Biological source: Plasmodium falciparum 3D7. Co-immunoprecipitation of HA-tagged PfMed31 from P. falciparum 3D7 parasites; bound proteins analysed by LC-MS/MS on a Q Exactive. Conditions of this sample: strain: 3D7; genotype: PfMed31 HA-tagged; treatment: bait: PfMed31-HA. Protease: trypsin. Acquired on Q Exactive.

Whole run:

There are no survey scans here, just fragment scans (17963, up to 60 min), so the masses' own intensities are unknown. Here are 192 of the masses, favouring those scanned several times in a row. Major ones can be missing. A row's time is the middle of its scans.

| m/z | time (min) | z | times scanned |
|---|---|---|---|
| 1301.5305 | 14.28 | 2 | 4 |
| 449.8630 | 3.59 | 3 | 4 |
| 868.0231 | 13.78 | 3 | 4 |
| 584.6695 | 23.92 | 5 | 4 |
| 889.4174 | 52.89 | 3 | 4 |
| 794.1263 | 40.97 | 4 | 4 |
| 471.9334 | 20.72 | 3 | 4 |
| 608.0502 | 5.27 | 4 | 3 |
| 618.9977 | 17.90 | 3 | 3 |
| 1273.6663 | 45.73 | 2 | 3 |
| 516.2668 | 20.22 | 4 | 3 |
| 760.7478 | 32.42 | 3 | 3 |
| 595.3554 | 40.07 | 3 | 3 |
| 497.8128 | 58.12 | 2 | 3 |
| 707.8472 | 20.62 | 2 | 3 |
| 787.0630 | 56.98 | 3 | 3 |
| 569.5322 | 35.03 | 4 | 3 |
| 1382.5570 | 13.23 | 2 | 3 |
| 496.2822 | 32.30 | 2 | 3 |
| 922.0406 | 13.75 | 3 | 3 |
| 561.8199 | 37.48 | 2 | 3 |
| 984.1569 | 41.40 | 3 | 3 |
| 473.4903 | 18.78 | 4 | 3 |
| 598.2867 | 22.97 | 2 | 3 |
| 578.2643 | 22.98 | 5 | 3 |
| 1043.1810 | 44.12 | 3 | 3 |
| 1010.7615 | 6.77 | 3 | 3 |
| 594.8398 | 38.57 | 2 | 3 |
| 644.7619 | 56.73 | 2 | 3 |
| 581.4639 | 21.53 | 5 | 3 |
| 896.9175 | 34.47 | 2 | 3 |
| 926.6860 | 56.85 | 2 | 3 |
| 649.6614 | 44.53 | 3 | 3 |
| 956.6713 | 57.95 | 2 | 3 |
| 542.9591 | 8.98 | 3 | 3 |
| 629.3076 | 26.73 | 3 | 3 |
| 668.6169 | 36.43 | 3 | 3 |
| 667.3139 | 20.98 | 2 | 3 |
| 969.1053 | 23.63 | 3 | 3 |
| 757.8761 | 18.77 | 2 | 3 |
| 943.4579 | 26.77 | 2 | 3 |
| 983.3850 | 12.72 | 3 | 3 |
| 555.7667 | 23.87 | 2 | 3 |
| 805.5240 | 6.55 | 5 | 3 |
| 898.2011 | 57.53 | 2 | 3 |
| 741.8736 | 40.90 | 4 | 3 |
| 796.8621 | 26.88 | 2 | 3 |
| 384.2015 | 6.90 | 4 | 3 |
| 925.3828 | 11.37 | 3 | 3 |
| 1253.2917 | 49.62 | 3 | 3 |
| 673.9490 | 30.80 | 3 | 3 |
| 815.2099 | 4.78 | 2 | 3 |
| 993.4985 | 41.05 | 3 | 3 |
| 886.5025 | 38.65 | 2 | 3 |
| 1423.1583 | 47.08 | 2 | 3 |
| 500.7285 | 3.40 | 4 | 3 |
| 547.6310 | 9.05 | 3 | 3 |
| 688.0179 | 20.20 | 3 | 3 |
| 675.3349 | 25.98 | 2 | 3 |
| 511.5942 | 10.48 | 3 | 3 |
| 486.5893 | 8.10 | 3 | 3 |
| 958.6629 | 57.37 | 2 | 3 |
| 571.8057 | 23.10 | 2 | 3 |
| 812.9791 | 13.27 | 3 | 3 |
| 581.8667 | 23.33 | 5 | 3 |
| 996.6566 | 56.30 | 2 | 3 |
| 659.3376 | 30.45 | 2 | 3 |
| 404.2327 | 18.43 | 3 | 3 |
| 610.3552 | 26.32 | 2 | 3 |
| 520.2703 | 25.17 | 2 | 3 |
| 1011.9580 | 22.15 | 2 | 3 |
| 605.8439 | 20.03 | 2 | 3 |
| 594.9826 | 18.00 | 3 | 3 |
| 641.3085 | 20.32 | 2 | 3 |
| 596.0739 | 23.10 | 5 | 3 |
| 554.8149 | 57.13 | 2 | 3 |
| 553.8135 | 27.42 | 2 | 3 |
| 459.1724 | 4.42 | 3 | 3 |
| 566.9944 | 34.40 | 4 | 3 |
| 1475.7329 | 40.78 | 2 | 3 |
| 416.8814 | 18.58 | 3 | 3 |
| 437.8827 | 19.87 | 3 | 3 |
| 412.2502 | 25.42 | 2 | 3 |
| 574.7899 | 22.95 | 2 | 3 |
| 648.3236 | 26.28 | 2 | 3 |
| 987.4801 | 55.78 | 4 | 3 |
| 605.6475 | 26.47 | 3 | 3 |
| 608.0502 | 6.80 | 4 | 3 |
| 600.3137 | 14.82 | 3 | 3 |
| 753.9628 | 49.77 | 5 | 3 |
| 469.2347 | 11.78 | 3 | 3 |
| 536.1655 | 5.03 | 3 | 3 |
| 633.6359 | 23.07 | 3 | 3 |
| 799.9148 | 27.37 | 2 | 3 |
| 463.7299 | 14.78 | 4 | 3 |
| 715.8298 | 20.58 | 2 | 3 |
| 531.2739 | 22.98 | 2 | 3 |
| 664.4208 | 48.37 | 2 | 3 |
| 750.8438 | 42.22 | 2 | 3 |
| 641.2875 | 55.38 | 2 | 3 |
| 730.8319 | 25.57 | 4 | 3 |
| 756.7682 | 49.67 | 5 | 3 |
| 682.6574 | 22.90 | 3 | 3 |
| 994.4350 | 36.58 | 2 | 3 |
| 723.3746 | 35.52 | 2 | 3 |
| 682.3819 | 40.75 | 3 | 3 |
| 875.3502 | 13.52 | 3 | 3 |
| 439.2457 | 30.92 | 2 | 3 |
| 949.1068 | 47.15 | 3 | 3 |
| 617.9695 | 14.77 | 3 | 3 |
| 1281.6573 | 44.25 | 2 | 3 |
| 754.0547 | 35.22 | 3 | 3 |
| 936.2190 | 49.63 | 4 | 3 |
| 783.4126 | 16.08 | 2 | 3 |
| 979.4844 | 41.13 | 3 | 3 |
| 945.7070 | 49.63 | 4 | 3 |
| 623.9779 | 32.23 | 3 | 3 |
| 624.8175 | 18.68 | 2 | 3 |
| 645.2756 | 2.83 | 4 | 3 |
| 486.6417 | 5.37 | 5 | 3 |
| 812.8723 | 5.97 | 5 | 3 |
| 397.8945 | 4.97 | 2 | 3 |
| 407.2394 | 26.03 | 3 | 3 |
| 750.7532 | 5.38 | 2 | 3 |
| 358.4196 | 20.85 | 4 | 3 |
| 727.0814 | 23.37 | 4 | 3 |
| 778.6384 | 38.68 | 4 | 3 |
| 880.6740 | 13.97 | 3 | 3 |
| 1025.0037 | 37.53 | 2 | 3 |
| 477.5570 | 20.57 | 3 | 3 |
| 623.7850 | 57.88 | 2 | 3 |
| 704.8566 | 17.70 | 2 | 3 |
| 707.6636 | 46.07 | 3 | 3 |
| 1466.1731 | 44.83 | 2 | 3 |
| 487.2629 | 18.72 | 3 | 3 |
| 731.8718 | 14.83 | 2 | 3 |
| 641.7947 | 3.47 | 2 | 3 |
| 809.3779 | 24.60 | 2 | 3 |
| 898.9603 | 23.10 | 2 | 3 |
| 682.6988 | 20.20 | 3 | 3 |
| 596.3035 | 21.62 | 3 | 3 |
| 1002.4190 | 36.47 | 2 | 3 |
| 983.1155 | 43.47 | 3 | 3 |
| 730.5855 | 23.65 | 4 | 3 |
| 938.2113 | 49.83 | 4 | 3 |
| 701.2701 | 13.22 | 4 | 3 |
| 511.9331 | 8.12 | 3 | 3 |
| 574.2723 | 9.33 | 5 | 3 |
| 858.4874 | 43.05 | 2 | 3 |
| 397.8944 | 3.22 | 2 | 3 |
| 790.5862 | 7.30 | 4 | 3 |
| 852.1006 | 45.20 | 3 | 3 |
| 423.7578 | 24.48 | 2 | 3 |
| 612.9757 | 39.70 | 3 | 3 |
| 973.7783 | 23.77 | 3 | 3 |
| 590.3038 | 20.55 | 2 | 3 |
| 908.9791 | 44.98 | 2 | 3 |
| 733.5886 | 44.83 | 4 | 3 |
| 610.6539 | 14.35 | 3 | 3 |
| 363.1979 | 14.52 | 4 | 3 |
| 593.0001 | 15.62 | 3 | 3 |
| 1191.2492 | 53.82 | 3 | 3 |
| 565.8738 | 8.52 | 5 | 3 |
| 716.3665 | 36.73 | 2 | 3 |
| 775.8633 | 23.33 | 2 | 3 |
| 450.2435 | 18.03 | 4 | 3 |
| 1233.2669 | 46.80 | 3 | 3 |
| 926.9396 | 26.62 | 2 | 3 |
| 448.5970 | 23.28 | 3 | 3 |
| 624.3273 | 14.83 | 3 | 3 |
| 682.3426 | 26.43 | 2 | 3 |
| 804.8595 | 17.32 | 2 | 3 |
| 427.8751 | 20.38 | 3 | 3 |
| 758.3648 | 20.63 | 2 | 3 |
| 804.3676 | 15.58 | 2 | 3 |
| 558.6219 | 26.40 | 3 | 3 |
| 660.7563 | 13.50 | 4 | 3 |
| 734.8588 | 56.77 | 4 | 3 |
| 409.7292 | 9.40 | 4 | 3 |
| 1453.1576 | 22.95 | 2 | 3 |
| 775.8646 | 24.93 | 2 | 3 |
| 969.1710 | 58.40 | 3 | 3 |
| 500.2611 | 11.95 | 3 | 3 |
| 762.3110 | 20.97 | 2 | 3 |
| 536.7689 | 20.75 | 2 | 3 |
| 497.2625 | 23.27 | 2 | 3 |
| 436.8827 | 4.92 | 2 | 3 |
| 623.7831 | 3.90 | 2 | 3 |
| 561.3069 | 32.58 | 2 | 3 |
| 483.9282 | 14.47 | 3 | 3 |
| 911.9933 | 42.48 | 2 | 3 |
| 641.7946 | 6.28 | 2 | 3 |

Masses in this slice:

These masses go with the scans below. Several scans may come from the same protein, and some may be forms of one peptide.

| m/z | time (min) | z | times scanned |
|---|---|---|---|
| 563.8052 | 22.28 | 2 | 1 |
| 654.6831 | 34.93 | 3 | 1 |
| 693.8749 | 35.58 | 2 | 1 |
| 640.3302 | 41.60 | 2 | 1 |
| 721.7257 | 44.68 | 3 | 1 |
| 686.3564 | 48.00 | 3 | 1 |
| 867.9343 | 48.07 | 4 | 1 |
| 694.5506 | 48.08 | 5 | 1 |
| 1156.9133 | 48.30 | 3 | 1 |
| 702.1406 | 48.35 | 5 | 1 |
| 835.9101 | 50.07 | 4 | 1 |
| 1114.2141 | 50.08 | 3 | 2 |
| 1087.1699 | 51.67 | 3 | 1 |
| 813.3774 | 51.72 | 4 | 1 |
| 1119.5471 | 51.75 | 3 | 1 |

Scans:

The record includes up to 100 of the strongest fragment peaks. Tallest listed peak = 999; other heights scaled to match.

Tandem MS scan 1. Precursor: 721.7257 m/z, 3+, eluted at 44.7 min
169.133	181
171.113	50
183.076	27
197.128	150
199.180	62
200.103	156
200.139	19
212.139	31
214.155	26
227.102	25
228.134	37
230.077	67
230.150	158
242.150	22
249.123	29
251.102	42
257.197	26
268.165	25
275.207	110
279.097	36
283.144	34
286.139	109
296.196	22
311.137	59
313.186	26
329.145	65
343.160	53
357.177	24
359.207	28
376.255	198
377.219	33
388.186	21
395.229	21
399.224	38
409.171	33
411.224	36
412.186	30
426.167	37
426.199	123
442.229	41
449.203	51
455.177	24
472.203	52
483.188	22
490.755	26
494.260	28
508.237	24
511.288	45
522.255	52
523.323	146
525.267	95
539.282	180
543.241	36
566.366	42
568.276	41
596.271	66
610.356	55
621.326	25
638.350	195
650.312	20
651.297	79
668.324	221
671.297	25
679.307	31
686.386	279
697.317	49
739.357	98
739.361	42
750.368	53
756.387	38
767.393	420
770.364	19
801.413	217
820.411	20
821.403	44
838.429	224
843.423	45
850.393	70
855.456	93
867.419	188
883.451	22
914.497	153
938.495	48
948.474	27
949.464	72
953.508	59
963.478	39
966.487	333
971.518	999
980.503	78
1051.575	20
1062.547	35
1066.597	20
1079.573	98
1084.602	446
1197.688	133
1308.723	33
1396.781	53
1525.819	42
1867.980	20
Ion assignments: 275.207 = y2 +KK; 376.255 = y3 +T; 523.323 = y4 +F; 686.386 = y5 +Y; 801.413 = y6 +D; 914.497 = y7 +L; 971.518 = y8 +G; 1084.602 = y9 +I; 1197.688 = y10 +L; 1396.781 = y12 +AQ; 1525.819 = y13 +E; 1867.980 = y16 +DNL; 197.128 = b2 +VP; 296.196 = b3 +V; 411.224 = b4 +D; 525.267 = b5 +N; 638.350 = b6 +L; 767.393 = b7 +E; 838.429 = b8 +A; 966.487 = b9 +Q; 1079.573 = b10 +L; 257.197 = y2-H2O; 953.508 = y8-H2O; 1066.597 = y9-H2O; 1308.723 = y11-NH3; 508.237 = b5-NH3; 621.326 = b6-NH3; 750.368 = b7-NH3; 820.411 = b8-H2O; 821.403 = b8-NH3; 948.474 = b9-H2O; 949.464 = b9-NH3; 1062.547 = b10-NH3; 169.133 = a2; 610.356 = a6; 938.495 = a9; 1051.575 = a10; 171.113 = internal IG; 200.103 = internal AQ; 200.139 = internal NL-CO; 212.139 = internal TK-H2O; 214.155 = internal QL-CO; 228.134 = internal NL; 230.077 = internal DN; 230.150 = internal TK; 242.150 = internal QL; 249.123 = internal FT; 251.102 = internal DY-CO; 279.097 = internal DY; 283.144 = internal YF-CO; 286.139 = internal GLD; 311.137 = internal YF; 313.186 = internal AQL; 329.145 = internal VDN; 343.160 = internal DNL; 357.177 = internal NLE; 359.207 = internal FTK-H2O; 377.219 = internal FTK; 399.224 = internal IGLD; 412.186 = internal YFT; 426.167 = internal DYF; 426.199 = internal PVDN; 442.229 = internal VDNL; 449.203 = internal GLDY; 472.203 = internal DNLE; 539.282 = internal PVDNL; 668.324 = internal PVDNLE
ID: VPVDNLEAQLIGLDYFTKK
Probability: 0.95
Protein: ribose-phosphate diphosphokinase (PF3D7_1325100, Q8IE67)

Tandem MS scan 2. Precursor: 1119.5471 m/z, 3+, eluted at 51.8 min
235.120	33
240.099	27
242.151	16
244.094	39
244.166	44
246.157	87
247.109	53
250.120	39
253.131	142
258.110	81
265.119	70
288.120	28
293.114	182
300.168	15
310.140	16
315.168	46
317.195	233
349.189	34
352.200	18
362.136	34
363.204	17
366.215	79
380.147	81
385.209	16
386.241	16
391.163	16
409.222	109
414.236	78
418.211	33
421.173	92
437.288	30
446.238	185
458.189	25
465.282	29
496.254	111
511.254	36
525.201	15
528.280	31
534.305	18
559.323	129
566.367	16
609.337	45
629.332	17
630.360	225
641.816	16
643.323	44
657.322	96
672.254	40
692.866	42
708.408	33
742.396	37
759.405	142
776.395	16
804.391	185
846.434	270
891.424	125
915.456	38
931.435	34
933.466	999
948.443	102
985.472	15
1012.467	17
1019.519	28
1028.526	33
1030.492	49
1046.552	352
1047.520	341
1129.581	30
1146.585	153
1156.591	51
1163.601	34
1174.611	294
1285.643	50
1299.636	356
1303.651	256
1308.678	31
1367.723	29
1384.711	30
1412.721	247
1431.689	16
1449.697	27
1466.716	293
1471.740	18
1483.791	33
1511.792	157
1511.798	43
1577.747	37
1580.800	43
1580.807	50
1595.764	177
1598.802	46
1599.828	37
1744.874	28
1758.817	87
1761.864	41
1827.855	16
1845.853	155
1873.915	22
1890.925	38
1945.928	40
Ion assignments: 246.157 = y2 +AR; 317.195 = y3 +A; 446.238 = y4 +E; 559.323 = y5 +L; 630.360 = y6 +A; 759.405 = y7 +E; 846.434 = y8 +S; 933.466 = y9 +S; 1046.552 = y10 +I; 1174.611 = y11 +Q; 1303.651 = y12 +E; 1466.716 = y13 +Y; 1595.764 = y14 +E; 1758.817 = y15 +Y; 1845.853 = y16 +S; 315.168 = b3 +KAD; 414.236 = b4 +V; 528.280 = b5 +N; 657.322 = b6 +E; 804.391 = b7 +F; 891.424 = b8 +S; 948.443 = b9 +G; 1047.520 = b10 +V; 1146.585 = b11 +V; 1299.636 = b12 +H[Oxidation]; 1412.721 = b13 +L; 1511.792 = b14 +V; 1890.925 = b17 +SYE; 300.168 = y3-NH3; 915.456 = y9-H2O; 1156.591 = y11-H2O; 1285.643 = y12-H2O; 643.323 = y12-H2O++; 1449.697 = y13-NH3; 1577.747 = y14-H2O; 1827.855 = y16-H2O; 511.254 = b5-NH3; 1030.492 = b10-NH3; 1580.807 = b15-H2O; 1744.874 = b16-NH3; 1873.915 = b17-NH3; 386.241 = a4; 776.395 = a7; 1019.519 = a10; 1483.791 = a14; 240.099 = internal EQ-H2O; 242.151 = internal QI; 244.094 = internal NE; 253.131 = internal VH[Oxidation]; 258.110 = internal EQ; 265.119 = internal YE-CO; 288.120 = internal SEA; 293.114 = internal YE; 352.200 = internal VVH[Oxidation]; 362.136 = internal SYE-H2O; 366.215 = internal VH[Oxidation]L; 380.147 = internal SYE; 385.209 = internal ALEA; 391.163 = internal NEF; 409.222 = internal GVVH[Oxidation]; 421.173 = internal YEQ; 458.189 = internal DVNE; 465.282 = internal VVH[Oxidation]L
ID: KADVNEFSGVVH[Oxidation]LVSYEYEQISSEALEAAR
Probability: 0.75
Protein: 60S ribosomal protein L10, putative (PF3D7_1414300, Q8ILV2), if the peptide is right

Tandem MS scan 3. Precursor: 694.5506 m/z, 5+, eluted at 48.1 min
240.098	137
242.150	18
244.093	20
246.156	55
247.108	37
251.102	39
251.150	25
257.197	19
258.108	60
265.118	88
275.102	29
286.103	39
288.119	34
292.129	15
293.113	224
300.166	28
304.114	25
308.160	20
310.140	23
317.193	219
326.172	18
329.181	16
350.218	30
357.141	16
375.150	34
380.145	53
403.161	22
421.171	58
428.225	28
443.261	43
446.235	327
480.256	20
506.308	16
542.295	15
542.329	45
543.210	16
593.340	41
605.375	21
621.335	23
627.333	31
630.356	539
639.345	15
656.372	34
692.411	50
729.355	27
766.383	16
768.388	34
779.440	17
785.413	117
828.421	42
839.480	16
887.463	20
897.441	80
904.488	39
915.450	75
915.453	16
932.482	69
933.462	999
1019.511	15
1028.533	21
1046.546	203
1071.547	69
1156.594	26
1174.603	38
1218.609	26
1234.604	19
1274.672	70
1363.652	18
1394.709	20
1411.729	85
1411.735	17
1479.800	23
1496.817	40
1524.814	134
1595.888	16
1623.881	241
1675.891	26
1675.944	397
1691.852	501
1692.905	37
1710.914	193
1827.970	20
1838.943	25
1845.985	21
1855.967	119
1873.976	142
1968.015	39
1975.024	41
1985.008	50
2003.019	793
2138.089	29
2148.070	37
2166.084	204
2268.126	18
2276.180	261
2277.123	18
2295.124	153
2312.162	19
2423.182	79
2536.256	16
Ion assignments: 246.156 = y2 +AR; 317.193 = y3 +A; 446.235 = y4 +E; 630.356 = y6 +AL; 933.462 = y9 +SSE; 1046.546 = y10 +I; 1174.603 = y11 +Q; 257.197 = b2 +KK; 443.261 = b4 +AD; 542.329 = b5 +V; 656.372 = b6 +N; 785.413 = b7 +E; 932.482 = b8 +F; 1019.511 = b9 +S; 1274.672 = b12 +GVV; 1411.735 = b13 +H; 1524.814 = b14 +L; 1623.881 = b15 +V; 1710.914 = b16 +S; 1873.976 = b17 +Y; 2003.019 = b18 +E; 2166.084 = b19 +Y; 2295.124 = b20 +E; 2423.182 = b21 +Q; 2536.256 = b22 +I; 300.166 = y3-NH3; 428.225 = y4-H2O; 542.295 = y5-NH3; 828.421 = y8-H2O; 1028.533 = y10-H2O; 1156.594 = y11-H2O; 639.345 = b6-NH3; 768.388 = b7-NH3; 915.453 = b8-NH3; 1394.709 = b13-NH3; 1692.905 = b16-H2O; 1855.967 = b17-H2O; 1985.008 = b18-H2O; 2148.070 = b19-H2O; 2277.123 = b20-H2O; 904.488 = a8; 1496.817 = a14; 1595.888 = a15; 1845.985 = a17; 1975.024 = a18; 2138.089 = a19; 240.098 = internal EQ-H2O; 242.150 = internal QI; 244.093 = internal NE; 251.102 = internal SY; 251.150 = internal HL; 258.108 = internal EQ; 265.118 = internal YE-CO; 275.102 = internal YE-H2O; 286.103 = internal SSE-H2O; 288.119 = internal SEA; 292.129 = internal FSG; 293.113 = internal YE; 304.114 = internal SSE; 329.181 = internal QIS; 350.218 = internal VHL; 375.150 = internal SSEA; 380.145 = internal SYE; 403.161 = internal YEQ-H2O; 421.171 = internal YEQ; 543.210 = internal SYEY
ID: KKADVNEFSGVVHLVSYEYEQISSEALEAAR
Probability: 0.99
Protein: 60S ribosomal protein L10, putative (PF3D7_1414300, Q8ILV2)

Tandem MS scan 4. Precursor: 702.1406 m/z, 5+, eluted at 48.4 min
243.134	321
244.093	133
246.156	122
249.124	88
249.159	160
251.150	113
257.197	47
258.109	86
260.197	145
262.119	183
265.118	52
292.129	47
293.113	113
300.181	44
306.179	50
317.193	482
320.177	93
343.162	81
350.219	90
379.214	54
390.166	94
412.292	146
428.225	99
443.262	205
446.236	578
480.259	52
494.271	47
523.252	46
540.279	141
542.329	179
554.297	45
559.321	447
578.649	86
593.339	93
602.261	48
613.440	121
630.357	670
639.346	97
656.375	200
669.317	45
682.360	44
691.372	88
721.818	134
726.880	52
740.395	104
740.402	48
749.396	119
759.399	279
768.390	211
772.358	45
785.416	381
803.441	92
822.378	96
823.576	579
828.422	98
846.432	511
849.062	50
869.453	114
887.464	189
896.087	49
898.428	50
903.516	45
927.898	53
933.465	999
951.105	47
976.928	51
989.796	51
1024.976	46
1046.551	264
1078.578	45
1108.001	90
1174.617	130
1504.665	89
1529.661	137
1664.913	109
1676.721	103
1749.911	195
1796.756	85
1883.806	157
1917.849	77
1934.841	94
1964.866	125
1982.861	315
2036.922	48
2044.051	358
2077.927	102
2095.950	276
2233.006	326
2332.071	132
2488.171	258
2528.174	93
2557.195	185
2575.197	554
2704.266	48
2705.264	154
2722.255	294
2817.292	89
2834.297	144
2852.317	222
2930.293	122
Compared with scan 3, this peptide measures about 37.95 Da heavier. Recurring here: that scan's b7, y2, y3, y4, y6, y9, y10 and y11.
Ion assignments: 246.156 = y2 +AR; 317.193 = y3 +A; 446.236 = y4 +E; 559.321 = y5 +L; 630.357 = y6 +A; 759.399 = y7 +E; 846.432 = y8 +S; 933.465 = y9 +S; 1046.551 = y10 +I; 1174.617 = y11 +Q; 1504.665 = y13 +YE[Cation:Ca]; 1796.756 = y15 +YE; 1883.806 = y16 +S; 1982.861 = y17 +V; 2095.950 = y18 +L; 2233.006 = y19 +H; 2332.071 = y20 +V; 2488.171 = y22 +GV; 2575.197 = y23 +S; 2722.255 = y24 +F; 951.105 = y25+++ +E; 257.197 = b2 +KK; 443.262 = b4 +AD; 542.329 = b5 +V; 656.375 = b6 +N; 785.416 = b7 +E; 428.225 = y4-H2O; 828.422 = y8-H2O; 1964.866 = y17-H2O; 2077.927 = y18-H2O; 1108.001 = y19-H2O++; 2704.266 = y24-H2O; 2705.264 = y24-NH3; 2834.297 = y25-NH3; 639.346 = b6-NH3; 320.177 = b6-NH3++; 768.390 = b7-NH3; 803.441 = b15-H2O++; 2557.195 = b22-NH3; 243.134 = internal LE; 244.093 = internal NE; 251.150 = internal HL; 265.118 = internal YE-CO; 292.129 = internal FSG; 293.113 = internal YE; 343.162 = internal VNE; 350.219 = internal VHL
ID: KKADVNEFSGVVHLVSYEYEQISSEALEAAR, carrying a calcium ion in place of two protons (+37.947 Da) at an undetermined site
Probability: 0.90
Protein: 60S ribosomal protein L10, putative (PF3D7_1414300, Q8ILV2)

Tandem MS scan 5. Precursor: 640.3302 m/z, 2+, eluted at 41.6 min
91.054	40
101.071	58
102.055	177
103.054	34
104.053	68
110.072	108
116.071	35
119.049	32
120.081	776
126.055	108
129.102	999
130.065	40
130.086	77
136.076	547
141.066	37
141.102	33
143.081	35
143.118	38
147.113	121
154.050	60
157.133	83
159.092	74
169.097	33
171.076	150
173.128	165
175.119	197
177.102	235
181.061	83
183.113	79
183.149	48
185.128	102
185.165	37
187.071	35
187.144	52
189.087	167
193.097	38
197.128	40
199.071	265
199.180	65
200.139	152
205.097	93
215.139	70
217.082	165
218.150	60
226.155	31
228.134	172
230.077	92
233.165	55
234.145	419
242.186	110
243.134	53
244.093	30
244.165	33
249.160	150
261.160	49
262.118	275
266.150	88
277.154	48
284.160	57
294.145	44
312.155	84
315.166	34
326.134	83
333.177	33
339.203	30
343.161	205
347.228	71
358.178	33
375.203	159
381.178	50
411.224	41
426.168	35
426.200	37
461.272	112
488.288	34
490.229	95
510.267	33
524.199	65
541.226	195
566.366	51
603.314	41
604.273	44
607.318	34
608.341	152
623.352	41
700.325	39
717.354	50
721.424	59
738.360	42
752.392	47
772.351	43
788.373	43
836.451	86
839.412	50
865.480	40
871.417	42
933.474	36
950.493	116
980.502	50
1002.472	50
Ion assignments: 234.145 = y2 +KS; 347.228 = y3 +I; 461.272 = y4 +N; 608.341 = y5 +F; 721.424 = y6 +L; 836.451 = y7 +D; 950.493 = y8 +N; 217.082 = b2 +ES; 933.474 = y8-NH3; 199.071 = b2-H2O; 312.155 = b3-H2O; 426.200 = b4-H2O; 541.226 = b5-H2O; 102.055 = a1; 189.087 = a2; 315.166 = internal SLN; 343.161 = internal LND; 375.203 = internal LFN; 488.288 = internal LFNI; 490.229 = internal NDLF; 120.081 = immonium F
ID: ESLNDLFNIKS
Probability: 0.99
Protein: ribose-phosphate diphosphokinase (PF3D7_1325100, Q8IE67)

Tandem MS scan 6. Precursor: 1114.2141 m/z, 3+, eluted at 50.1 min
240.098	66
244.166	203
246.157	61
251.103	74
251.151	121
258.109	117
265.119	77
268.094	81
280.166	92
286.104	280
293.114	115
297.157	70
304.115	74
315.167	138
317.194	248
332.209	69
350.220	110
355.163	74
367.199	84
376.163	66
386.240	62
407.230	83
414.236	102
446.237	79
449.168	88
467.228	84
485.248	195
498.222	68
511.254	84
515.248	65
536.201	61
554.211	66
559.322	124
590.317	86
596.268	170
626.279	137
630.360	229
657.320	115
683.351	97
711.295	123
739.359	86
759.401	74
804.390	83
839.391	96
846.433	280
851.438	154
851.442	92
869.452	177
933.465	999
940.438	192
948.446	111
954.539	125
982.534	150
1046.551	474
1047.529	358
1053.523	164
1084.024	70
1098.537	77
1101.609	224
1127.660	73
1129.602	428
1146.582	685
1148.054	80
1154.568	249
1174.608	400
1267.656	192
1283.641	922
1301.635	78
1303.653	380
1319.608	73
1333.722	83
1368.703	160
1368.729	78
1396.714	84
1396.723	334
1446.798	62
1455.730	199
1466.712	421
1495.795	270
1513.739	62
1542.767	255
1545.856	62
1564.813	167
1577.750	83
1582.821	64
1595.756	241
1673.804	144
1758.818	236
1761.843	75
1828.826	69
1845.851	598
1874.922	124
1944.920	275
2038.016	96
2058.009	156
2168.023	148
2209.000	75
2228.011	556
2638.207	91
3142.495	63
Against scan 3, this peptide measures about 128.10 Da lighter. Shared peaks include that scan's y2, y3, y4, y6, y9, y10 and y11. Moved by the same mass: that scan's b4 to 315.167 (b3 here), b5 to 414.236 (b4 here), b7 to 657.320 (b6 here), b8 to 804.390 (b7 here), b12 to 1146.582 (b11 here).
Ion assignments: 246.157 = y2 +AR; 317.194 = y3 +A; 446.237 = y4 +E; 559.322 = y5 +L; 280.166 = y5++; 630.360 = y6 +A; 759.401 = y7 +E; 846.433 = y8 +S; 933.465 = y9 +S; 1046.551 = y10 +I; 1174.608 = y11 +Q; 1303.653 = y12 +E; 1466.712 = y13 +Y; 1595.756 = y14 +E; 1758.818 = y15 +Y; 1845.851 = y16 +S; 1944.920 = y17 +V; 2058.009 = y18 +L; 1513.739 = y27++; 315.167 = b3 +KAD; 414.236 = b4 +V; 657.320 = b6 +NE; 804.390 = b7 +F; 948.446 = b9 +SG; 1146.582 = b11 +VV; 1283.641 = b12 +H; 1396.723 = b13 +L; 1495.795 = b14 +V; 1582.821 = b15 +S; 1874.922 = b17 +YE; 1084.024 = b19++ +YE; 1148.054 = b20++ +Q; 1577.750 = y14-H2O; 1828.826 = y16-NH3; 297.157 = b3-H2O; 511.254 = b5-NH3; 1564.813 = b15-H2O; 386.240 = a4; 1368.729 = a13; 240.098 = internal EQ-H2O; 251.103 = internal SY; 251.151 = internal HL; 258.109 = internal EQ; 265.119 = internal YE-CO; 286.104 = internal SSE-H2O; 293.114 = internal YE; 304.115 = internal SSE; 350.220 = internal VHL
ID: KADVNEFSGVVHLVSYEYEQISSEALEAAR
Probability: 0.99
Protein: 60S ribosomal protein L10, putative (PF3D7_1414300, Q8ILV2)

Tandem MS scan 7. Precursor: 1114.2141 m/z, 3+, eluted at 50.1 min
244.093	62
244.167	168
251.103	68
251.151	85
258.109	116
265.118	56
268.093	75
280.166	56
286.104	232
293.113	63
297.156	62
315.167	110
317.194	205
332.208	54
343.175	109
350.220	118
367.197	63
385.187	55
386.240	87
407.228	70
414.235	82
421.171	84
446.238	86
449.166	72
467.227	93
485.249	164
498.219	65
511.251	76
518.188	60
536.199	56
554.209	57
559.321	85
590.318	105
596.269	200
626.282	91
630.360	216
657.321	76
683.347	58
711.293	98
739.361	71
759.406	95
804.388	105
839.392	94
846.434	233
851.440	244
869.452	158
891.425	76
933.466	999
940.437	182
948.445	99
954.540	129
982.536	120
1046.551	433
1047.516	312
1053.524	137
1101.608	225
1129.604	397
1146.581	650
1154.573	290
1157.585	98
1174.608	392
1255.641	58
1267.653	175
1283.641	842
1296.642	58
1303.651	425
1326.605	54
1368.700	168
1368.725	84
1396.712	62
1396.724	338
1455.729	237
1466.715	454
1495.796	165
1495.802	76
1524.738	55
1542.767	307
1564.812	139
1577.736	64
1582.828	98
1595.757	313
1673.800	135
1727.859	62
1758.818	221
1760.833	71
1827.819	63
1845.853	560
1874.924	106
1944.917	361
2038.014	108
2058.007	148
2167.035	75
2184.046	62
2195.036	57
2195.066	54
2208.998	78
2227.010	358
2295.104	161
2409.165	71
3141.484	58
Same precursor as scan 6 and at about the same time. Shared peaks include scan 6's y11, y12, y13, y14, y15, y16, y17 and y18.
Ion assignments: 317.194 = y3 +AAR; 446.238 = y4 +E; 559.321 = y5 +L; 280.166 = y5++; 630.360 = y6 +A; 759.406 = y7 +E; 846.434 = y8 +S; 933.466 = y9 +S; 1046.551 = y10 +I; 1174.608 = y11 +Q; 1303.651 = y12 +E; 1466.715 = y13 +Y; 1595.757 = y14 +E; 1758.818 = y15 +Y; 1845.853 = y16 +S; 1944.917 = y17 +V; 2058.007 = y18 +L; 2195.066 = y19 +H; 3141.484 = y28; 315.167 = b3 +KAD; 414.235 = b4 +V; 657.321 = b6 +NE; 804.388 = b7 +F; 891.425 = b8 +S; 948.445 = b9 +G; 1047.516 = b10 +V; 1146.581 = b11 +V; 1283.641 = b12 +H; 1396.724 = b13 +L; 1495.796 = b14 +V; 1582.828 = b15 +S; 1874.924 = b17 +YE; 2038.014 = b18 +Y; 2167.035 = b19 +E; 2295.104 = b20 +Q; 1157.585 = y11-NH3; 1577.736 = y14-H2O; 297.156 = b3-H2O; 511.251 = b5-NH3; 1564.812 = b15-H2O; 386.240 = a4; 1255.641 = a12; 1368.725 = a13; 244.093 = internal NE; 251.103 = internal SY; 251.151 = internal HL; 258.109 = internal EQ; 265.118 = internal YE-CO; 293.113 = internal YE; 350.220 = internal VHL; 421.171 = internal YEQ
ID: KADVNEFSGVVHLVSYEYEQISSEALEAAR
Probability: 0.99
Protein: 60S ribosomal protein L10, putative (PF3D7_1414300, Q8ILV2)

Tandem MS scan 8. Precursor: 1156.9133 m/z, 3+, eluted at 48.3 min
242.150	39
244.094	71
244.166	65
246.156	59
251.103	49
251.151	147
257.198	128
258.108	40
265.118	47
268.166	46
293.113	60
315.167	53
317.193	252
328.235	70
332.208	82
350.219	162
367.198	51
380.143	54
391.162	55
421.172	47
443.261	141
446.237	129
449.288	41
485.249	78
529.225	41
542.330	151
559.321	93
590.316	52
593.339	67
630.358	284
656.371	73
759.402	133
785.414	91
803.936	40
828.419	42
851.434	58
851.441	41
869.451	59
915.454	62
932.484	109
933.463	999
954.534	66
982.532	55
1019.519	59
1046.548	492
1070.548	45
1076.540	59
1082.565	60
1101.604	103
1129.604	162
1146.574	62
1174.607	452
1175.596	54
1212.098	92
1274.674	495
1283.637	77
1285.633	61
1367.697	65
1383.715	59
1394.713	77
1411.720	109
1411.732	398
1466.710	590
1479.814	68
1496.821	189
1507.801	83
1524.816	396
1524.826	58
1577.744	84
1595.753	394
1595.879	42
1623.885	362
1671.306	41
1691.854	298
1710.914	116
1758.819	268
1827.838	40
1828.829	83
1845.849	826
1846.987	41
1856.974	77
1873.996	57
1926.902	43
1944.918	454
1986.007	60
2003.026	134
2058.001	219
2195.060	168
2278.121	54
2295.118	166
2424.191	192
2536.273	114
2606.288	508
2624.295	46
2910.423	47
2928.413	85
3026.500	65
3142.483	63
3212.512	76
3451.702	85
Same neutral mass as scan 3, in a different charge state and at about the same time. Recurring here: scan 3's b22, y2, y3, y4, y6, y9, y10 and y11.
Ion assignments: 246.156 = y2 +AR; 317.193 = y3 +A; 446.237 = y4 +E; 559.321 = y5 +L; 630.358 = y6 +A; 759.402 = y7 +E; 933.463 = y9 +SS; 1046.548 = y10 +I; 1174.607 = y11 +Q; 1466.710 = y13 +YE; 1595.753 = y14 +E; 1758.819 = y15 +Y; 1845.849 = y16 +S; 1944.918 = y17 +V; 2058.001 = y18 +L; 2195.060 = y19 +H; 3026.500 = y27; 257.198 = b2 +KK; 328.235 = b3 +A; 443.261 = b4 +D; 542.330 = b5 +V; 656.371 = b6 +N; 785.414 = b7 +E; 932.484 = b8 +F; 1019.519 = b9 +S; 1076.540 = b10 +G; 1175.596 = b11 +V; 1274.674 = b12 +V; 1411.732 = b13 +H; 1524.816 = b14 +L; 1623.885 = b15 +V; 1710.914 = b16 +S; 1873.996 = b17 +Y; 2003.026 = b18 +E; 2295.118 = b20 +YE; 1212.098 = b21++ +Q; 2536.273 = b22 +I; 2910.423 = b26; 828.419 = y8-H2O; 1285.633 = y12-H2O; 1577.744 = y14-H2O; 1827.838 = y16-H2O; 1828.829 = y16-NH3; 1926.902 = y17-H2O; 915.454 = b8-NH3; 1394.713 = b13-NH3; 1507.801 = b14-NH3; 803.936 = b15-NH3++; 1986.007 = b18-NH3; 2278.121 = b20-NH3; 2606.288 = b23-NH3; 1496.821 = a14; 242.150 = internal QI; 244.094 = internal NE; 251.103 = internal SY; 251.151 = internal HL; 258.108 = internal EQ; 265.118 = internal YE-CO; 293.113 = internal YE; 315.167 = internal KAD; 350.219 = internal VHL; 380.143 = internal SYE; 391.162 = internal NEF; 421.172 = internal YEQ; 449.288 = internal VVHL
ID: KKADVNEFSGVVHLVSYEYEQISSEALEAAR
Probability: 0.99
Protein: 60S ribosomal protein L10, putative (PF3D7_1414300, Q8ILV2)

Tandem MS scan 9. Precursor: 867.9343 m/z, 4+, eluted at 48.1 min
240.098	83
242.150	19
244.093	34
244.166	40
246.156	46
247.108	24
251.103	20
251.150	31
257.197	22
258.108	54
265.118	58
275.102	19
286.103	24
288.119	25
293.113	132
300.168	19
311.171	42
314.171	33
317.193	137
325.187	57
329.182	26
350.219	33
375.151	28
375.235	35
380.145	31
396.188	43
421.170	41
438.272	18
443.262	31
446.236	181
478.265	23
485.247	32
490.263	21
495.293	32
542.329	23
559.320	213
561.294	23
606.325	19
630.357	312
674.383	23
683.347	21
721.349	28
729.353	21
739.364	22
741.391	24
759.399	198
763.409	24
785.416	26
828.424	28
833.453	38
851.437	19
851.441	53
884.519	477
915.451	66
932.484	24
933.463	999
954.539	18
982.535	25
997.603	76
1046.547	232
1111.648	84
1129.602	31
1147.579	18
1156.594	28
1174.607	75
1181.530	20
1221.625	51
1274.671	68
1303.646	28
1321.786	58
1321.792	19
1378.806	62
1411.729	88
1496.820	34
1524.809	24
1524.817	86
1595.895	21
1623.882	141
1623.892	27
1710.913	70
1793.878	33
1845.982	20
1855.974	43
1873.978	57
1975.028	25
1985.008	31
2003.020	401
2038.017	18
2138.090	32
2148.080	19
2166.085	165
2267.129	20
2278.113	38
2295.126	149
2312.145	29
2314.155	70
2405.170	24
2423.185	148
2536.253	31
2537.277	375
The same neutral mass as scan 3, in a different charge state and at about the same time. Shared peaks include that scan's b22, y2, y3, y4, y6, y9, y10 and y11.
Ion assignments: 246.156 = y2 +AR; 317.193 = y3 +A; 446.236 = y4 +E; 559.320 = y5 +L; 630.357 = y6 +A; 759.399 = y7 +E; 933.463 = y9 +SS; 1046.547 = y10 +I; 1174.607 = y11 +Q; 1303.646 = y12 +E; 257.197 = b2 +KK; 443.262 = b4 +AD; 542.329 = b5 +V; 785.416 = b7 +NE; 932.484 = b8 +F; 1274.671 = b12; 1411.729 = b13 +H; 1524.817 = b14 +L; 1623.882 = b15 +V; 1710.913 = b16 +S; 1873.978 = b17 +Y; 2003.020 = b18 +E; 2166.085 = b19 +Y; 2295.126 = b20 +E; 2423.185 = b21 +Q; 2536.253 = b22 +I; 300.168 = y3-NH3; 741.391 = y7-H2O; 828.424 = y8-H2O; 1156.594 = y11-H2O; 915.451 = b8-NH3; 1855.974 = b17-H2O; 1985.008 = b18-H2O; 2148.080 = b19-H2O; 2278.113 = b20-NH3; 2405.170 = b21-H2O; 1496.820 = a14; 1595.895 = a15; 1845.982 = a17; 1975.028 = a18; 2138.090 = a19; 2267.129 = a20; 240.098 = internal EQ-H2O; 242.150 = internal QI; 244.093 = internal NE; 251.103 = internal SY; 251.150 = internal HL; 258.108 = internal EQ; 265.118 = internal YE-CO; 275.102 = internal YE-H2O; 288.119 = internal SEA; 293.113 = internal YE; 311.171 = internal QIS-H2O; 314.171 = internal EAL; 329.182 = internal QIS; 350.219 = internal VHL; 375.151 = internal SSEA; 380.145 = internal SYE; 421.170 = internal YEQ
ID: KKADVNEFSGVVHLVSYEYEQISSEALEAAR
Probability: 0.99
Protein: 60S ribosomal protein L10, putative (PF3D7_1414300, Q8ILV2)

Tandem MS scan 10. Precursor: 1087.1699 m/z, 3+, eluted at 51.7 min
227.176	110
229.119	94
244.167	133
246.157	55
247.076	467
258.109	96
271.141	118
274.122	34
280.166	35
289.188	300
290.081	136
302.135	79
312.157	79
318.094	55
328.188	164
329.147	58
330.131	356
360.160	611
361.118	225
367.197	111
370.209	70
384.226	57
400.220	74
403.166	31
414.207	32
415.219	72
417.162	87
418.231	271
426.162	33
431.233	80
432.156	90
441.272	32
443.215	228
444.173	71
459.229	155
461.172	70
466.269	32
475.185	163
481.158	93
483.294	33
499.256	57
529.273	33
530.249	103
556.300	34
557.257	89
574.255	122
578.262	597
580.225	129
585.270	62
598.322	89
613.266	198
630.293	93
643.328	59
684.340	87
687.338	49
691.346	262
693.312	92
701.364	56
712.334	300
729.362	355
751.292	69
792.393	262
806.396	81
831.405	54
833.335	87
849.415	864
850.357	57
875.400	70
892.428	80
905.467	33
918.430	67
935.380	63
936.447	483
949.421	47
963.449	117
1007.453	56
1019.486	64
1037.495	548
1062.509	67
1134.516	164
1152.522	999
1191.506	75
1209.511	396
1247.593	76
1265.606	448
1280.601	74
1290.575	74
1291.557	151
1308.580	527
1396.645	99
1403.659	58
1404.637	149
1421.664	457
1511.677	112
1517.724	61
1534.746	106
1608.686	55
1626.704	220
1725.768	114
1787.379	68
Ion assignments: 289.188 = y3 +AAK; 418.231 = y4 +E; 578.262 = y5 +C[Carbamidomethyl]; 691.346 = y6 +L; 792.393 = y7 +T; 849.415 = y8 +G; 936.447 = y9 +S; 1037.495 = y10 +T; 1152.522 = y11 +D; 1265.606 = y12 +I; 1396.645 = y13 +M; 1511.677 = y14 +D; 1626.704 = y15 +D; 1725.768 = y16 +V; 247.076 = b2 +MD; 360.160 = b3 +L; 459.229 = b4 +V; 630.293 = b6 +GN; 729.362 = b7 +V; 892.428 = b8 +Y; 1007.453 = b9 +D; 1209.511 = b11 +SD; 1308.580 = b12 +V; 1421.664 = b13 +I; 1534.746 = b14 +I; 400.220 = y4-H2O; 831.405 = y8-H2O; 918.430 = y9-H2O; 1019.486 = y10-H2O; 1134.516 = y11-H2O; 1247.593 = y12-H2O; 1608.686 = y15-H2O; 613.266 = b6-NH3; 712.334 = b7-NH3; 875.400 = b8-NH3; 1191.506 = b11-H2O; 1290.575 = b12-H2O; 1291.557 = b12-NH3; 1403.659 = b13-H2O; 1404.637 = b13-NH3; 1517.724 = b14-NH3; 431.233 = a4; 701.364 = a7; 227.176 = internal II; 229.119 = internal DL; 271.141 = internal VGN; 274.122 = internal LC[Carbamidomethyl]; 290.081 = internal C[Carbamidomethyl]E; 302.135 = internal SDV; 318.094 = internal DSD; 328.188 = internal DLV; 330.131 = internal VDD; 361.118 = internal C[Carbamidomethyl]EA; 370.209 = internal VGNV; 384.226 = internal LVGN; 403.166 = internal LC[Carbamidomethyl]E; 415.219 = internal SDVI; 417.162 = internal DSDV; 432.156 = internal C[Carbamidomethyl]EAA; 441.272 = internal DVII; 443.215 = internal IVDD; 461.172 = internal VDDM; 475.185 = internal DDMI; 481.158 = internal YDSD
ID: MDLVGNVYDSDVIIVDDMIDTSGTLC[Carbamidomethyl]EAAK
Probability: 0.99
Protein: ribose-phosphate diphosphokinase (PF3D7_1325100, Q8IE67)

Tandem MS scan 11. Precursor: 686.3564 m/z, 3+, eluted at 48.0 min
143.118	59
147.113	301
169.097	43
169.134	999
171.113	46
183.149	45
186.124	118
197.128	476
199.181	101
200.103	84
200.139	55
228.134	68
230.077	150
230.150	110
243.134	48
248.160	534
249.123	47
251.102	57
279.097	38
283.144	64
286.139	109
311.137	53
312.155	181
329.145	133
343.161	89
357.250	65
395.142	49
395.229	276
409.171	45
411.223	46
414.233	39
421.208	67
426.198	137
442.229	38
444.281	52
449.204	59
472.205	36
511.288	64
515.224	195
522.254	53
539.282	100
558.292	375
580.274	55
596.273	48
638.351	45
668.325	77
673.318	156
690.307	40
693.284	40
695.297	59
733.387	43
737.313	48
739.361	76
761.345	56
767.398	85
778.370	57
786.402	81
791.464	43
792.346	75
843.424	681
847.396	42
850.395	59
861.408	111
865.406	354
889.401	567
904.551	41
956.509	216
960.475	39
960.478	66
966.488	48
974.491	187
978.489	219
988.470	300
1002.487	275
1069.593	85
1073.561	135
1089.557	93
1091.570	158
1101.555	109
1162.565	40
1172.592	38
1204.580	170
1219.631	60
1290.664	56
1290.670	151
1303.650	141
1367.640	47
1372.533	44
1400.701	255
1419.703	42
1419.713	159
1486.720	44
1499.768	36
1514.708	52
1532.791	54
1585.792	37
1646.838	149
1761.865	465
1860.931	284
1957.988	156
Ion assignments: -
ID: none found

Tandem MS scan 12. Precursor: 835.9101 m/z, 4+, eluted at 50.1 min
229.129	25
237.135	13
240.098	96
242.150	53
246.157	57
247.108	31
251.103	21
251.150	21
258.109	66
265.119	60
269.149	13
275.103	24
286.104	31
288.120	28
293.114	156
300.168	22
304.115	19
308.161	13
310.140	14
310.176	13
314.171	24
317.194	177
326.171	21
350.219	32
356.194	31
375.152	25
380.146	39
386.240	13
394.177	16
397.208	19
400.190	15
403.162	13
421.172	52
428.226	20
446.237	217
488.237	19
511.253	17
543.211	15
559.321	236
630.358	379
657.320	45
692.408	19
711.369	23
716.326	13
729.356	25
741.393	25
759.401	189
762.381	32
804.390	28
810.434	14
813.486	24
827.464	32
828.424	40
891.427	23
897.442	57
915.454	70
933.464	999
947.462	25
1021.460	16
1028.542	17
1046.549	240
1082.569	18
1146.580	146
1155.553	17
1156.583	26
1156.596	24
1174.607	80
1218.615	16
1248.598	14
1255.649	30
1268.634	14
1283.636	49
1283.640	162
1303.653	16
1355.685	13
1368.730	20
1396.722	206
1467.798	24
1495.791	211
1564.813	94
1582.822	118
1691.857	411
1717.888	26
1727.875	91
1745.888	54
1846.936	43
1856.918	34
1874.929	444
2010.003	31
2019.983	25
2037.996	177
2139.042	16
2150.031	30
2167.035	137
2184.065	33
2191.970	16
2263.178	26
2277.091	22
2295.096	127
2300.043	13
Same neutral mass as scan 6, in a different charge state and at about the same time. The peaks in common include scan 6's y4, y5, y6, y7, y9, y10, y11 and y12.
Ion assignments: 246.157 = y2 +AR; 317.194 = y3 +A; 446.237 = y4 +E; 559.321 = y5 +L; 630.358 = y6 +A; 759.401 = y7 +E; 933.464 = y9 +SS; 1046.549 = y10 +I; 1174.607 = y11 +Q; 1303.653 = y12 +E; 657.320 = b6; 804.390 = b7 +F; 891.427 = b8 +S; 1146.580 = b11 +GVV; 1283.636 = b12 +H; 1396.722 = b13 +L; 1495.791 = b14 +V; 1582.822 = b15 +S; 1745.888 = b16 +Y; 1874.929 = b17 +E; 2037.996 = b18 +Y; 2167.035 = b19 +E; 2295.096 = b20 +Q; 229.129 = y2-NH3; 300.168 = y3-NH3; 428.226 = y4-H2O; 741.393 = y7-H2O; 828.424 = y8-H2O; 915.454 = y9-H2O; 1028.542 = y10-H2O; 1156.596 = y11-H2O; 397.208 = b4-NH3; 511.253 = b5-NH3; 1564.813 = b15-H2O; 1727.875 = b16-H2O; 1856.918 = b17-H2O; 2019.983 = b18-H2O; 2277.091 = b20-H2O; 1255.649 = a12; 1368.730 = a13; 1467.798 = a14; 1717.888 = a16; 1846.936 = a17; 2010.003 = a18; 2139.042 = a19; 237.135 = internal VH; 240.098 = internal EQ-H2O; 251.103 = internal SY; 251.150 = internal HL; 258.109 = internal EQ; 265.119 = internal YE-CO; 275.103 = internal YE-H2O; 286.104 = internal SSE-H2O; 288.120 = internal SEA; 293.114 = internal YE; 304.115 = internal SSE; 314.171 = internal EAL; 350.219 = internal VHL; 375.152 = internal SSEA; 380.146 = internal SYE; 403.162 = internal YEQ-H2O; 421.172 = internal YEQ; 543.211 = internal SYEY
ID: KADVNEFSGVVHLVSYEYEQISSEALEAAR
Probability: 0.99
Protein: 60S ribosomal protein L10, putative (PF3D7_1414300, Q8ILV2)
Looks chimeric with: IQNLLNNSLHSIMDVVSNLSYK, charge 3, m/z 834.77; its peaks: 242.150 = b2; 310.176 = y2; 356.194 = b3; 711.369 = y6; 810.434 = y7; 1355.685 = y12

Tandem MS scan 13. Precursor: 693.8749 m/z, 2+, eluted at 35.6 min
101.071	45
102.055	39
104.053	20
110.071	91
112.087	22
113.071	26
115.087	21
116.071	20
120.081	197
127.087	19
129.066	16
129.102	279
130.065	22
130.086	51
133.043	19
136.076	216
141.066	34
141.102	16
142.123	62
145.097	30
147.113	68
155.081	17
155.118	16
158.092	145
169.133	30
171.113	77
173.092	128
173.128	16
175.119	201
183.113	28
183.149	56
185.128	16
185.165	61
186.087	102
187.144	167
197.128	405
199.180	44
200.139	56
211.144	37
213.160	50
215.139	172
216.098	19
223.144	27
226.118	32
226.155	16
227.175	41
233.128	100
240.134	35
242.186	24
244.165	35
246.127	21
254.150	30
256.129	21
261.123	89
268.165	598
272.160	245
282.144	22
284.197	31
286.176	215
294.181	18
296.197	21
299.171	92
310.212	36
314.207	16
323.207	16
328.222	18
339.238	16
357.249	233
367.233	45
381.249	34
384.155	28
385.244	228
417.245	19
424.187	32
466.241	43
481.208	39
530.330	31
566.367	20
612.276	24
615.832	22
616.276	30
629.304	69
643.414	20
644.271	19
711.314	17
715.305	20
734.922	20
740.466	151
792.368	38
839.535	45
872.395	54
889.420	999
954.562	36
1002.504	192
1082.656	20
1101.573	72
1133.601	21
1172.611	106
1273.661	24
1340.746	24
Ion assignments: 175.119 = y1 +R; 466.241 = y4 +GYA; 629.304 = y5 +Y; 792.368 = y6 +Y; 889.420 = y7 +P; 1002.504 = y8 +I; 1101.573 = y9 +V; 1172.611 = y10 +A; 1273.661 = y11 +T; 215.139 = b2 +IT; 286.176 = b3 +A; 385.244 = b4 +V; 158.092 = y1-NH3; 612.276 = y5-NH3; 872.395 = y7-NH3; 197.128 = b2-H2O; 268.165 = b3-H2O; 367.233 = b4-H2O; 187.144 = a2; 357.249 = a4; 145.097 = internal TA-CO; 155.081 = internal TA-H2O; 171.113 = internal AV; 173.092 = internal TA; 183.149 = internal IP-CO; 185.165 = internal VI-CO; 211.144 = internal IP; 213.160 = internal VI; 233.128 = internal PY-CO; 254.150 = internal TAV-H2O; 261.123 = internal PY; 272.160 = internal TAV; 284.197 = internal AVI; 310.212 = internal VIP; 381.249 = internal AVIP; 384.155 = internal YYG; 424.187 = internal PYY; 481.208 = internal PYYG; 644.271 = internal PYYGY; 715.305 = internal PYYGYA; 112.087 = immonium R-NH3; 136.076 = immonium Y
ID: ITAVIPYYGYAR
Probability: 0.99
Protein: ribose-phosphate diphosphokinase (PF3D7_1325100, Q8IE67)

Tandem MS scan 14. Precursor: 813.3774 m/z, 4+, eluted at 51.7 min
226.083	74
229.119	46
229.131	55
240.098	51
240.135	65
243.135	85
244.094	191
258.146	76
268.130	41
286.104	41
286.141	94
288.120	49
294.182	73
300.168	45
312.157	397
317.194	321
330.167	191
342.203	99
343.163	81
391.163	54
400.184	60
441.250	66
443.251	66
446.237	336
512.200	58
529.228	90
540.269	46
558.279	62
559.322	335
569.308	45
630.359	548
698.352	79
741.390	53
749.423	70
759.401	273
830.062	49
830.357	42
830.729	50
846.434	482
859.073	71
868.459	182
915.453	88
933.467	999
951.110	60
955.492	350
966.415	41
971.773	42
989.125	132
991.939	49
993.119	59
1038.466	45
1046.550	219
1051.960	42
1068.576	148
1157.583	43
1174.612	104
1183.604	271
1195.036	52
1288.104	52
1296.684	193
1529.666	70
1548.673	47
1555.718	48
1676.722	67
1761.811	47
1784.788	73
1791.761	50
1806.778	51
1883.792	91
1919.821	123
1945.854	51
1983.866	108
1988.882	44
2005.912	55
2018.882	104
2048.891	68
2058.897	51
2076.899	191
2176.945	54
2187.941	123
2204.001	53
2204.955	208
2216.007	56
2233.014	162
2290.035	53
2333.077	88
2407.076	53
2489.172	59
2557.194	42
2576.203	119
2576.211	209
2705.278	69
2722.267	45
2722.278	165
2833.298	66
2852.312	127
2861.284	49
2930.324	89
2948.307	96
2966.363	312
Compared with scan 4, this peptide measures about 256.19 Da lighter. Shared peaks include scan 4's y8, y9, y10, y11, y16, y19, y24 and y25+++. Shifted by that mass: that scan's b5 to 286.141 (b3 here), b6 to 400.184 (b4 here), b7 to 529.228 (b5 here).
Ion assignments: 317.194 = y3 +AAR; 446.237 = y4 +E; 559.322 = y5 +L; 630.359 = y6 +A; 759.401 = y7 +E; 846.434 = y8 +S; 933.467 = y9 +S; 1046.550 = y10 +I; 1174.612 = y11 +Q; 1883.792 = y16; 991.939 = y17++ +V; 2233.014 = y19 +HL; 830.062 = y22+++ +GVV; 1288.104 = y23++ +S; 859.073 = y23+++; 2722.267 = y24 +F; 951.110 = y25+++ +E; 989.125 = y26+++ +N; 286.141 = b3 +ADV; 400.184 = b4 +N; 529.228 = b5 +E; 1784.788 = b16; 2076.899 = b18 +YE; 2204.955 = b19 +Q; 229.131 = y2-NH3; 300.168 = y3-NH3; 741.390 = y7-H2O; 915.453 = y9-H2O; 1157.583 = y11-NH3; 2216.007 = y19-NH3; 2557.194 = y23-H2O; 2833.298 = y25-H2O; 268.130 = b3-H2O; 512.200 = b5-NH3; 2058.897 = b18-H2O; 2187.941 = b19-NH3; 258.146 = a3; 2048.891 = a18; 2176.945 = a19; 226.083 = internal NE-H2O; 243.135 = internal LE; 244.094 = internal NE; 288.120 = internal SEA; 343.163 = internal VNE; 391.163 = internal NEF
ID: ADVNEFSGVVHLVSYEYEQISSEALEAAR plus a calcium ion in place of two protons (+37.947 Da), site not determined
Probability: 0.90
Protein: 60S ribosomal protein L10, putative (PF3D7_1414300, Q8ILV2)

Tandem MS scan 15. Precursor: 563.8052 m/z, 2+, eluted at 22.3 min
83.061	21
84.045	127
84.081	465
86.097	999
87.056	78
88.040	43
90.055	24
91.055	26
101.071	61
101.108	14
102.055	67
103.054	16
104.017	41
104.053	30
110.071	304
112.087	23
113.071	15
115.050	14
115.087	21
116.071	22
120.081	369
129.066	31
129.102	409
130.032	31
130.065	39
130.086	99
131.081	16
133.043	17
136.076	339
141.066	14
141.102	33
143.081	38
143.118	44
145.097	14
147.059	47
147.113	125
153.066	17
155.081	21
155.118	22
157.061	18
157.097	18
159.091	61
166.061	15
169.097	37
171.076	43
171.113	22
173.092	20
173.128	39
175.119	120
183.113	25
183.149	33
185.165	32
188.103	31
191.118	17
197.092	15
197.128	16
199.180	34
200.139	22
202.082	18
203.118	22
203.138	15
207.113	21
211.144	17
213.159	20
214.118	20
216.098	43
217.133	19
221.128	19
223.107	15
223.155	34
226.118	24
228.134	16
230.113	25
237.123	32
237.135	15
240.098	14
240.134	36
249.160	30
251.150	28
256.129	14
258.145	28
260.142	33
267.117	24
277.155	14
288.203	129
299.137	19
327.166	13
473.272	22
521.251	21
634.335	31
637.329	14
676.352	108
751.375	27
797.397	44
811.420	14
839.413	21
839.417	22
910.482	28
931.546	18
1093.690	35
Ion assignments: -
ID: unassigned

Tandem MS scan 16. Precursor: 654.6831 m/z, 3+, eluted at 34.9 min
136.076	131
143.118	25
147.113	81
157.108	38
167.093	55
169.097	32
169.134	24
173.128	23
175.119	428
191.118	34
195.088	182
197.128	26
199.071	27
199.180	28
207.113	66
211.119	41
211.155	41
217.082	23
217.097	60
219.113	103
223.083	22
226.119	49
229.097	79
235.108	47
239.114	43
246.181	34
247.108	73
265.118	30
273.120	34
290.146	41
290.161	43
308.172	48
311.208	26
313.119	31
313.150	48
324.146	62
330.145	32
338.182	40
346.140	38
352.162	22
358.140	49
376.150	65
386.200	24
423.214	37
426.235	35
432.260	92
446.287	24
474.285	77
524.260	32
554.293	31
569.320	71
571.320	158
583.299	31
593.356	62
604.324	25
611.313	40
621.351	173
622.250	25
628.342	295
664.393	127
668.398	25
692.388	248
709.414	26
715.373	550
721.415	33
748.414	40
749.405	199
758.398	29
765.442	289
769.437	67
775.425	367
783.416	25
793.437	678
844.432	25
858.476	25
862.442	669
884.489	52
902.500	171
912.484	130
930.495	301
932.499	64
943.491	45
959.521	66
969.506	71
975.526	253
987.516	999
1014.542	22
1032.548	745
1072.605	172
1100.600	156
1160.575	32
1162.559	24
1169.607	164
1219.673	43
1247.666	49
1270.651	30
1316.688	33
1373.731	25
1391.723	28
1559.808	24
Ion assignments: 175.119 = y1 +R; 290.146 = y2 +D; 571.320 = y5 +PAI; 628.342 = y6 +G; 715.373 = y7 +S; 862.442 = y8 +F; 975.526 = y9 +L; 1032.548 = y10 +G; 1169.607 = y11 +H; 1270.651 = y12 +T; 474.285 = b4; 621.351 = b5 +F; 692.388 = b6 +A; 793.437 = b7 +T; 930.495 = b8 +H; 987.516 = b9 +G; 1100.600 = b10 +L; 1247.666 = b11 +F; 1391.723 = b13 +SG; 1559.808 = b15 +PA; 157.108 = y1-H2O; 273.120 = y2-NH3; 386.200 = y3-NH3; 554.293 = y5-NH3; 611.313 = y6-NH3; 844.432 = y8-H2O; 423.214 = y8-NH3++; 1014.542 = y10-H2O; 604.324 = b5-NH3; 338.182 = b6-NH3++; 775.425 = b7-H2O; 912.484 = b8-H2O; 969.506 = b9-H2O; 1316.688 = b12-H2O; 446.287 = a4; 593.356 = a5; 664.393 = a6; 765.442 = a7; 902.500 = a8; 959.521 = a9; 1072.605 = a10; 1219.673 = a11; 167.093 = internal HG-CO; 169.097 = internal PA; 191.118 = internal FA-CO; 195.088 = internal HG; 207.113 = internal FS-CO; 211.119 = internal TH-CO; 217.097 = internal FS-H2O; 219.113 = internal FA; 226.119 = internal GPA; 235.108 = internal FS; 239.114 = internal TH; 308.172 = internal HGL; 313.150 = internal SGPA
ID: RVFAFATHGLFSGPAIDR
Probability: 0.99
Protein: ribose-phosphate diphosphokinase (PF3D7_1325100, Q8IE67)

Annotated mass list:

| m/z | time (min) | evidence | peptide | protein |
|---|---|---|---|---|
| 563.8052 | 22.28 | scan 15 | unassigned | - |
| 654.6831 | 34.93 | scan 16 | RVFAFATHGLFSGPAIDR | ribose-phosphate diphosphokinase (Q8IE67) |
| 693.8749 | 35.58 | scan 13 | ITAVIPYYGYAR | ribose-phosphate diphosphokinase (Q8IE67) |
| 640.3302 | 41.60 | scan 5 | ESLNDLFNIKS | ribose-phosphate diphosphokinase (Q8IE67) |
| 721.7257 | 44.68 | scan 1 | VPVDNLEAQLIGLDYFTKK | ribose-phosphate diphosphokinase (Q8IE67) |
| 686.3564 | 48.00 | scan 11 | unassigned | - |
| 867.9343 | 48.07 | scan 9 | KKADVNEFSGVVHLVSYEYEQISSEALEAAR | 60S ribosomal protein L10, putative (Q8ILV2) |
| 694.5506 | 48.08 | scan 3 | KKADVNEFSGVVHLVSYEYEQISSEALEAAR | 60S ribosomal protein L10, putative (Q8ILV2) |
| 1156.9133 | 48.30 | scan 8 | KKADVNEFSGVVHLVSYEYEQISSEALEAAR | 60S ribosomal protein L10, putative (Q8ILV2) |
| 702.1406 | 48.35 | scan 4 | KKADVNEFSGVVHLVSYEYEQISSEALEAAR + a calcium ion in place of two protons (+37.947 Da) (site open) | 60S ribosomal protein L10, putative (Q8ILV2) |
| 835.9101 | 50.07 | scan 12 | KADVNEFSGVVHLVSYEYEQISSEALEAAR | 60S ribosomal protein L10, putative (Q8ILV2) |
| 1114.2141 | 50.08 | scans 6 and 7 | KADVNEFSGVVHLVSYEYEQISSEALEAAR | 60S ribosomal protein L10, putative (Q8ILV2) |
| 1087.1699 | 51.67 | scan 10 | MDLVGNVYDSDVIIVDDMIDTSGTLC[Carbamidomethyl]EAAK | ribose-phosphate diphosphokinase (Q8IE67) |
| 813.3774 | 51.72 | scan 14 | ADVNEFSGVVHLVSYEYEQISSEALEAAR and a calcium ion in place of two protons (+37.947 Da), position not fixed by the fragments | 60S ribosomal protein L10, putative (Q8ILV2) |
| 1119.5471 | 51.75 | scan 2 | KADVNEFSGVVH[Oxidation]LVSYEYEQISSEALEAAR (uncertain) | 60S ribosomal protein L10, putative (Q8ILV2), if the peptide is right |

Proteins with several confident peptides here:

- Scans 1, 5, 10, 13 and 16: 5 peptides of ribose-phosphate diphosphokinase (PF3D7_1325100, Q8IE67). These scans cover residues 199-210, 256-274, 325-354, 363-380 and 427-437 of its 437 residues.
- Scans 3, 4, 6, 7, 8, 9, 12 and 14: 3 peptides of 60S ribosomal protein L10, putative (PF3D7_1414300, Q8ILV2). These scans cover residues 39-69 of its 219 residues. Scan 2 may belong here too.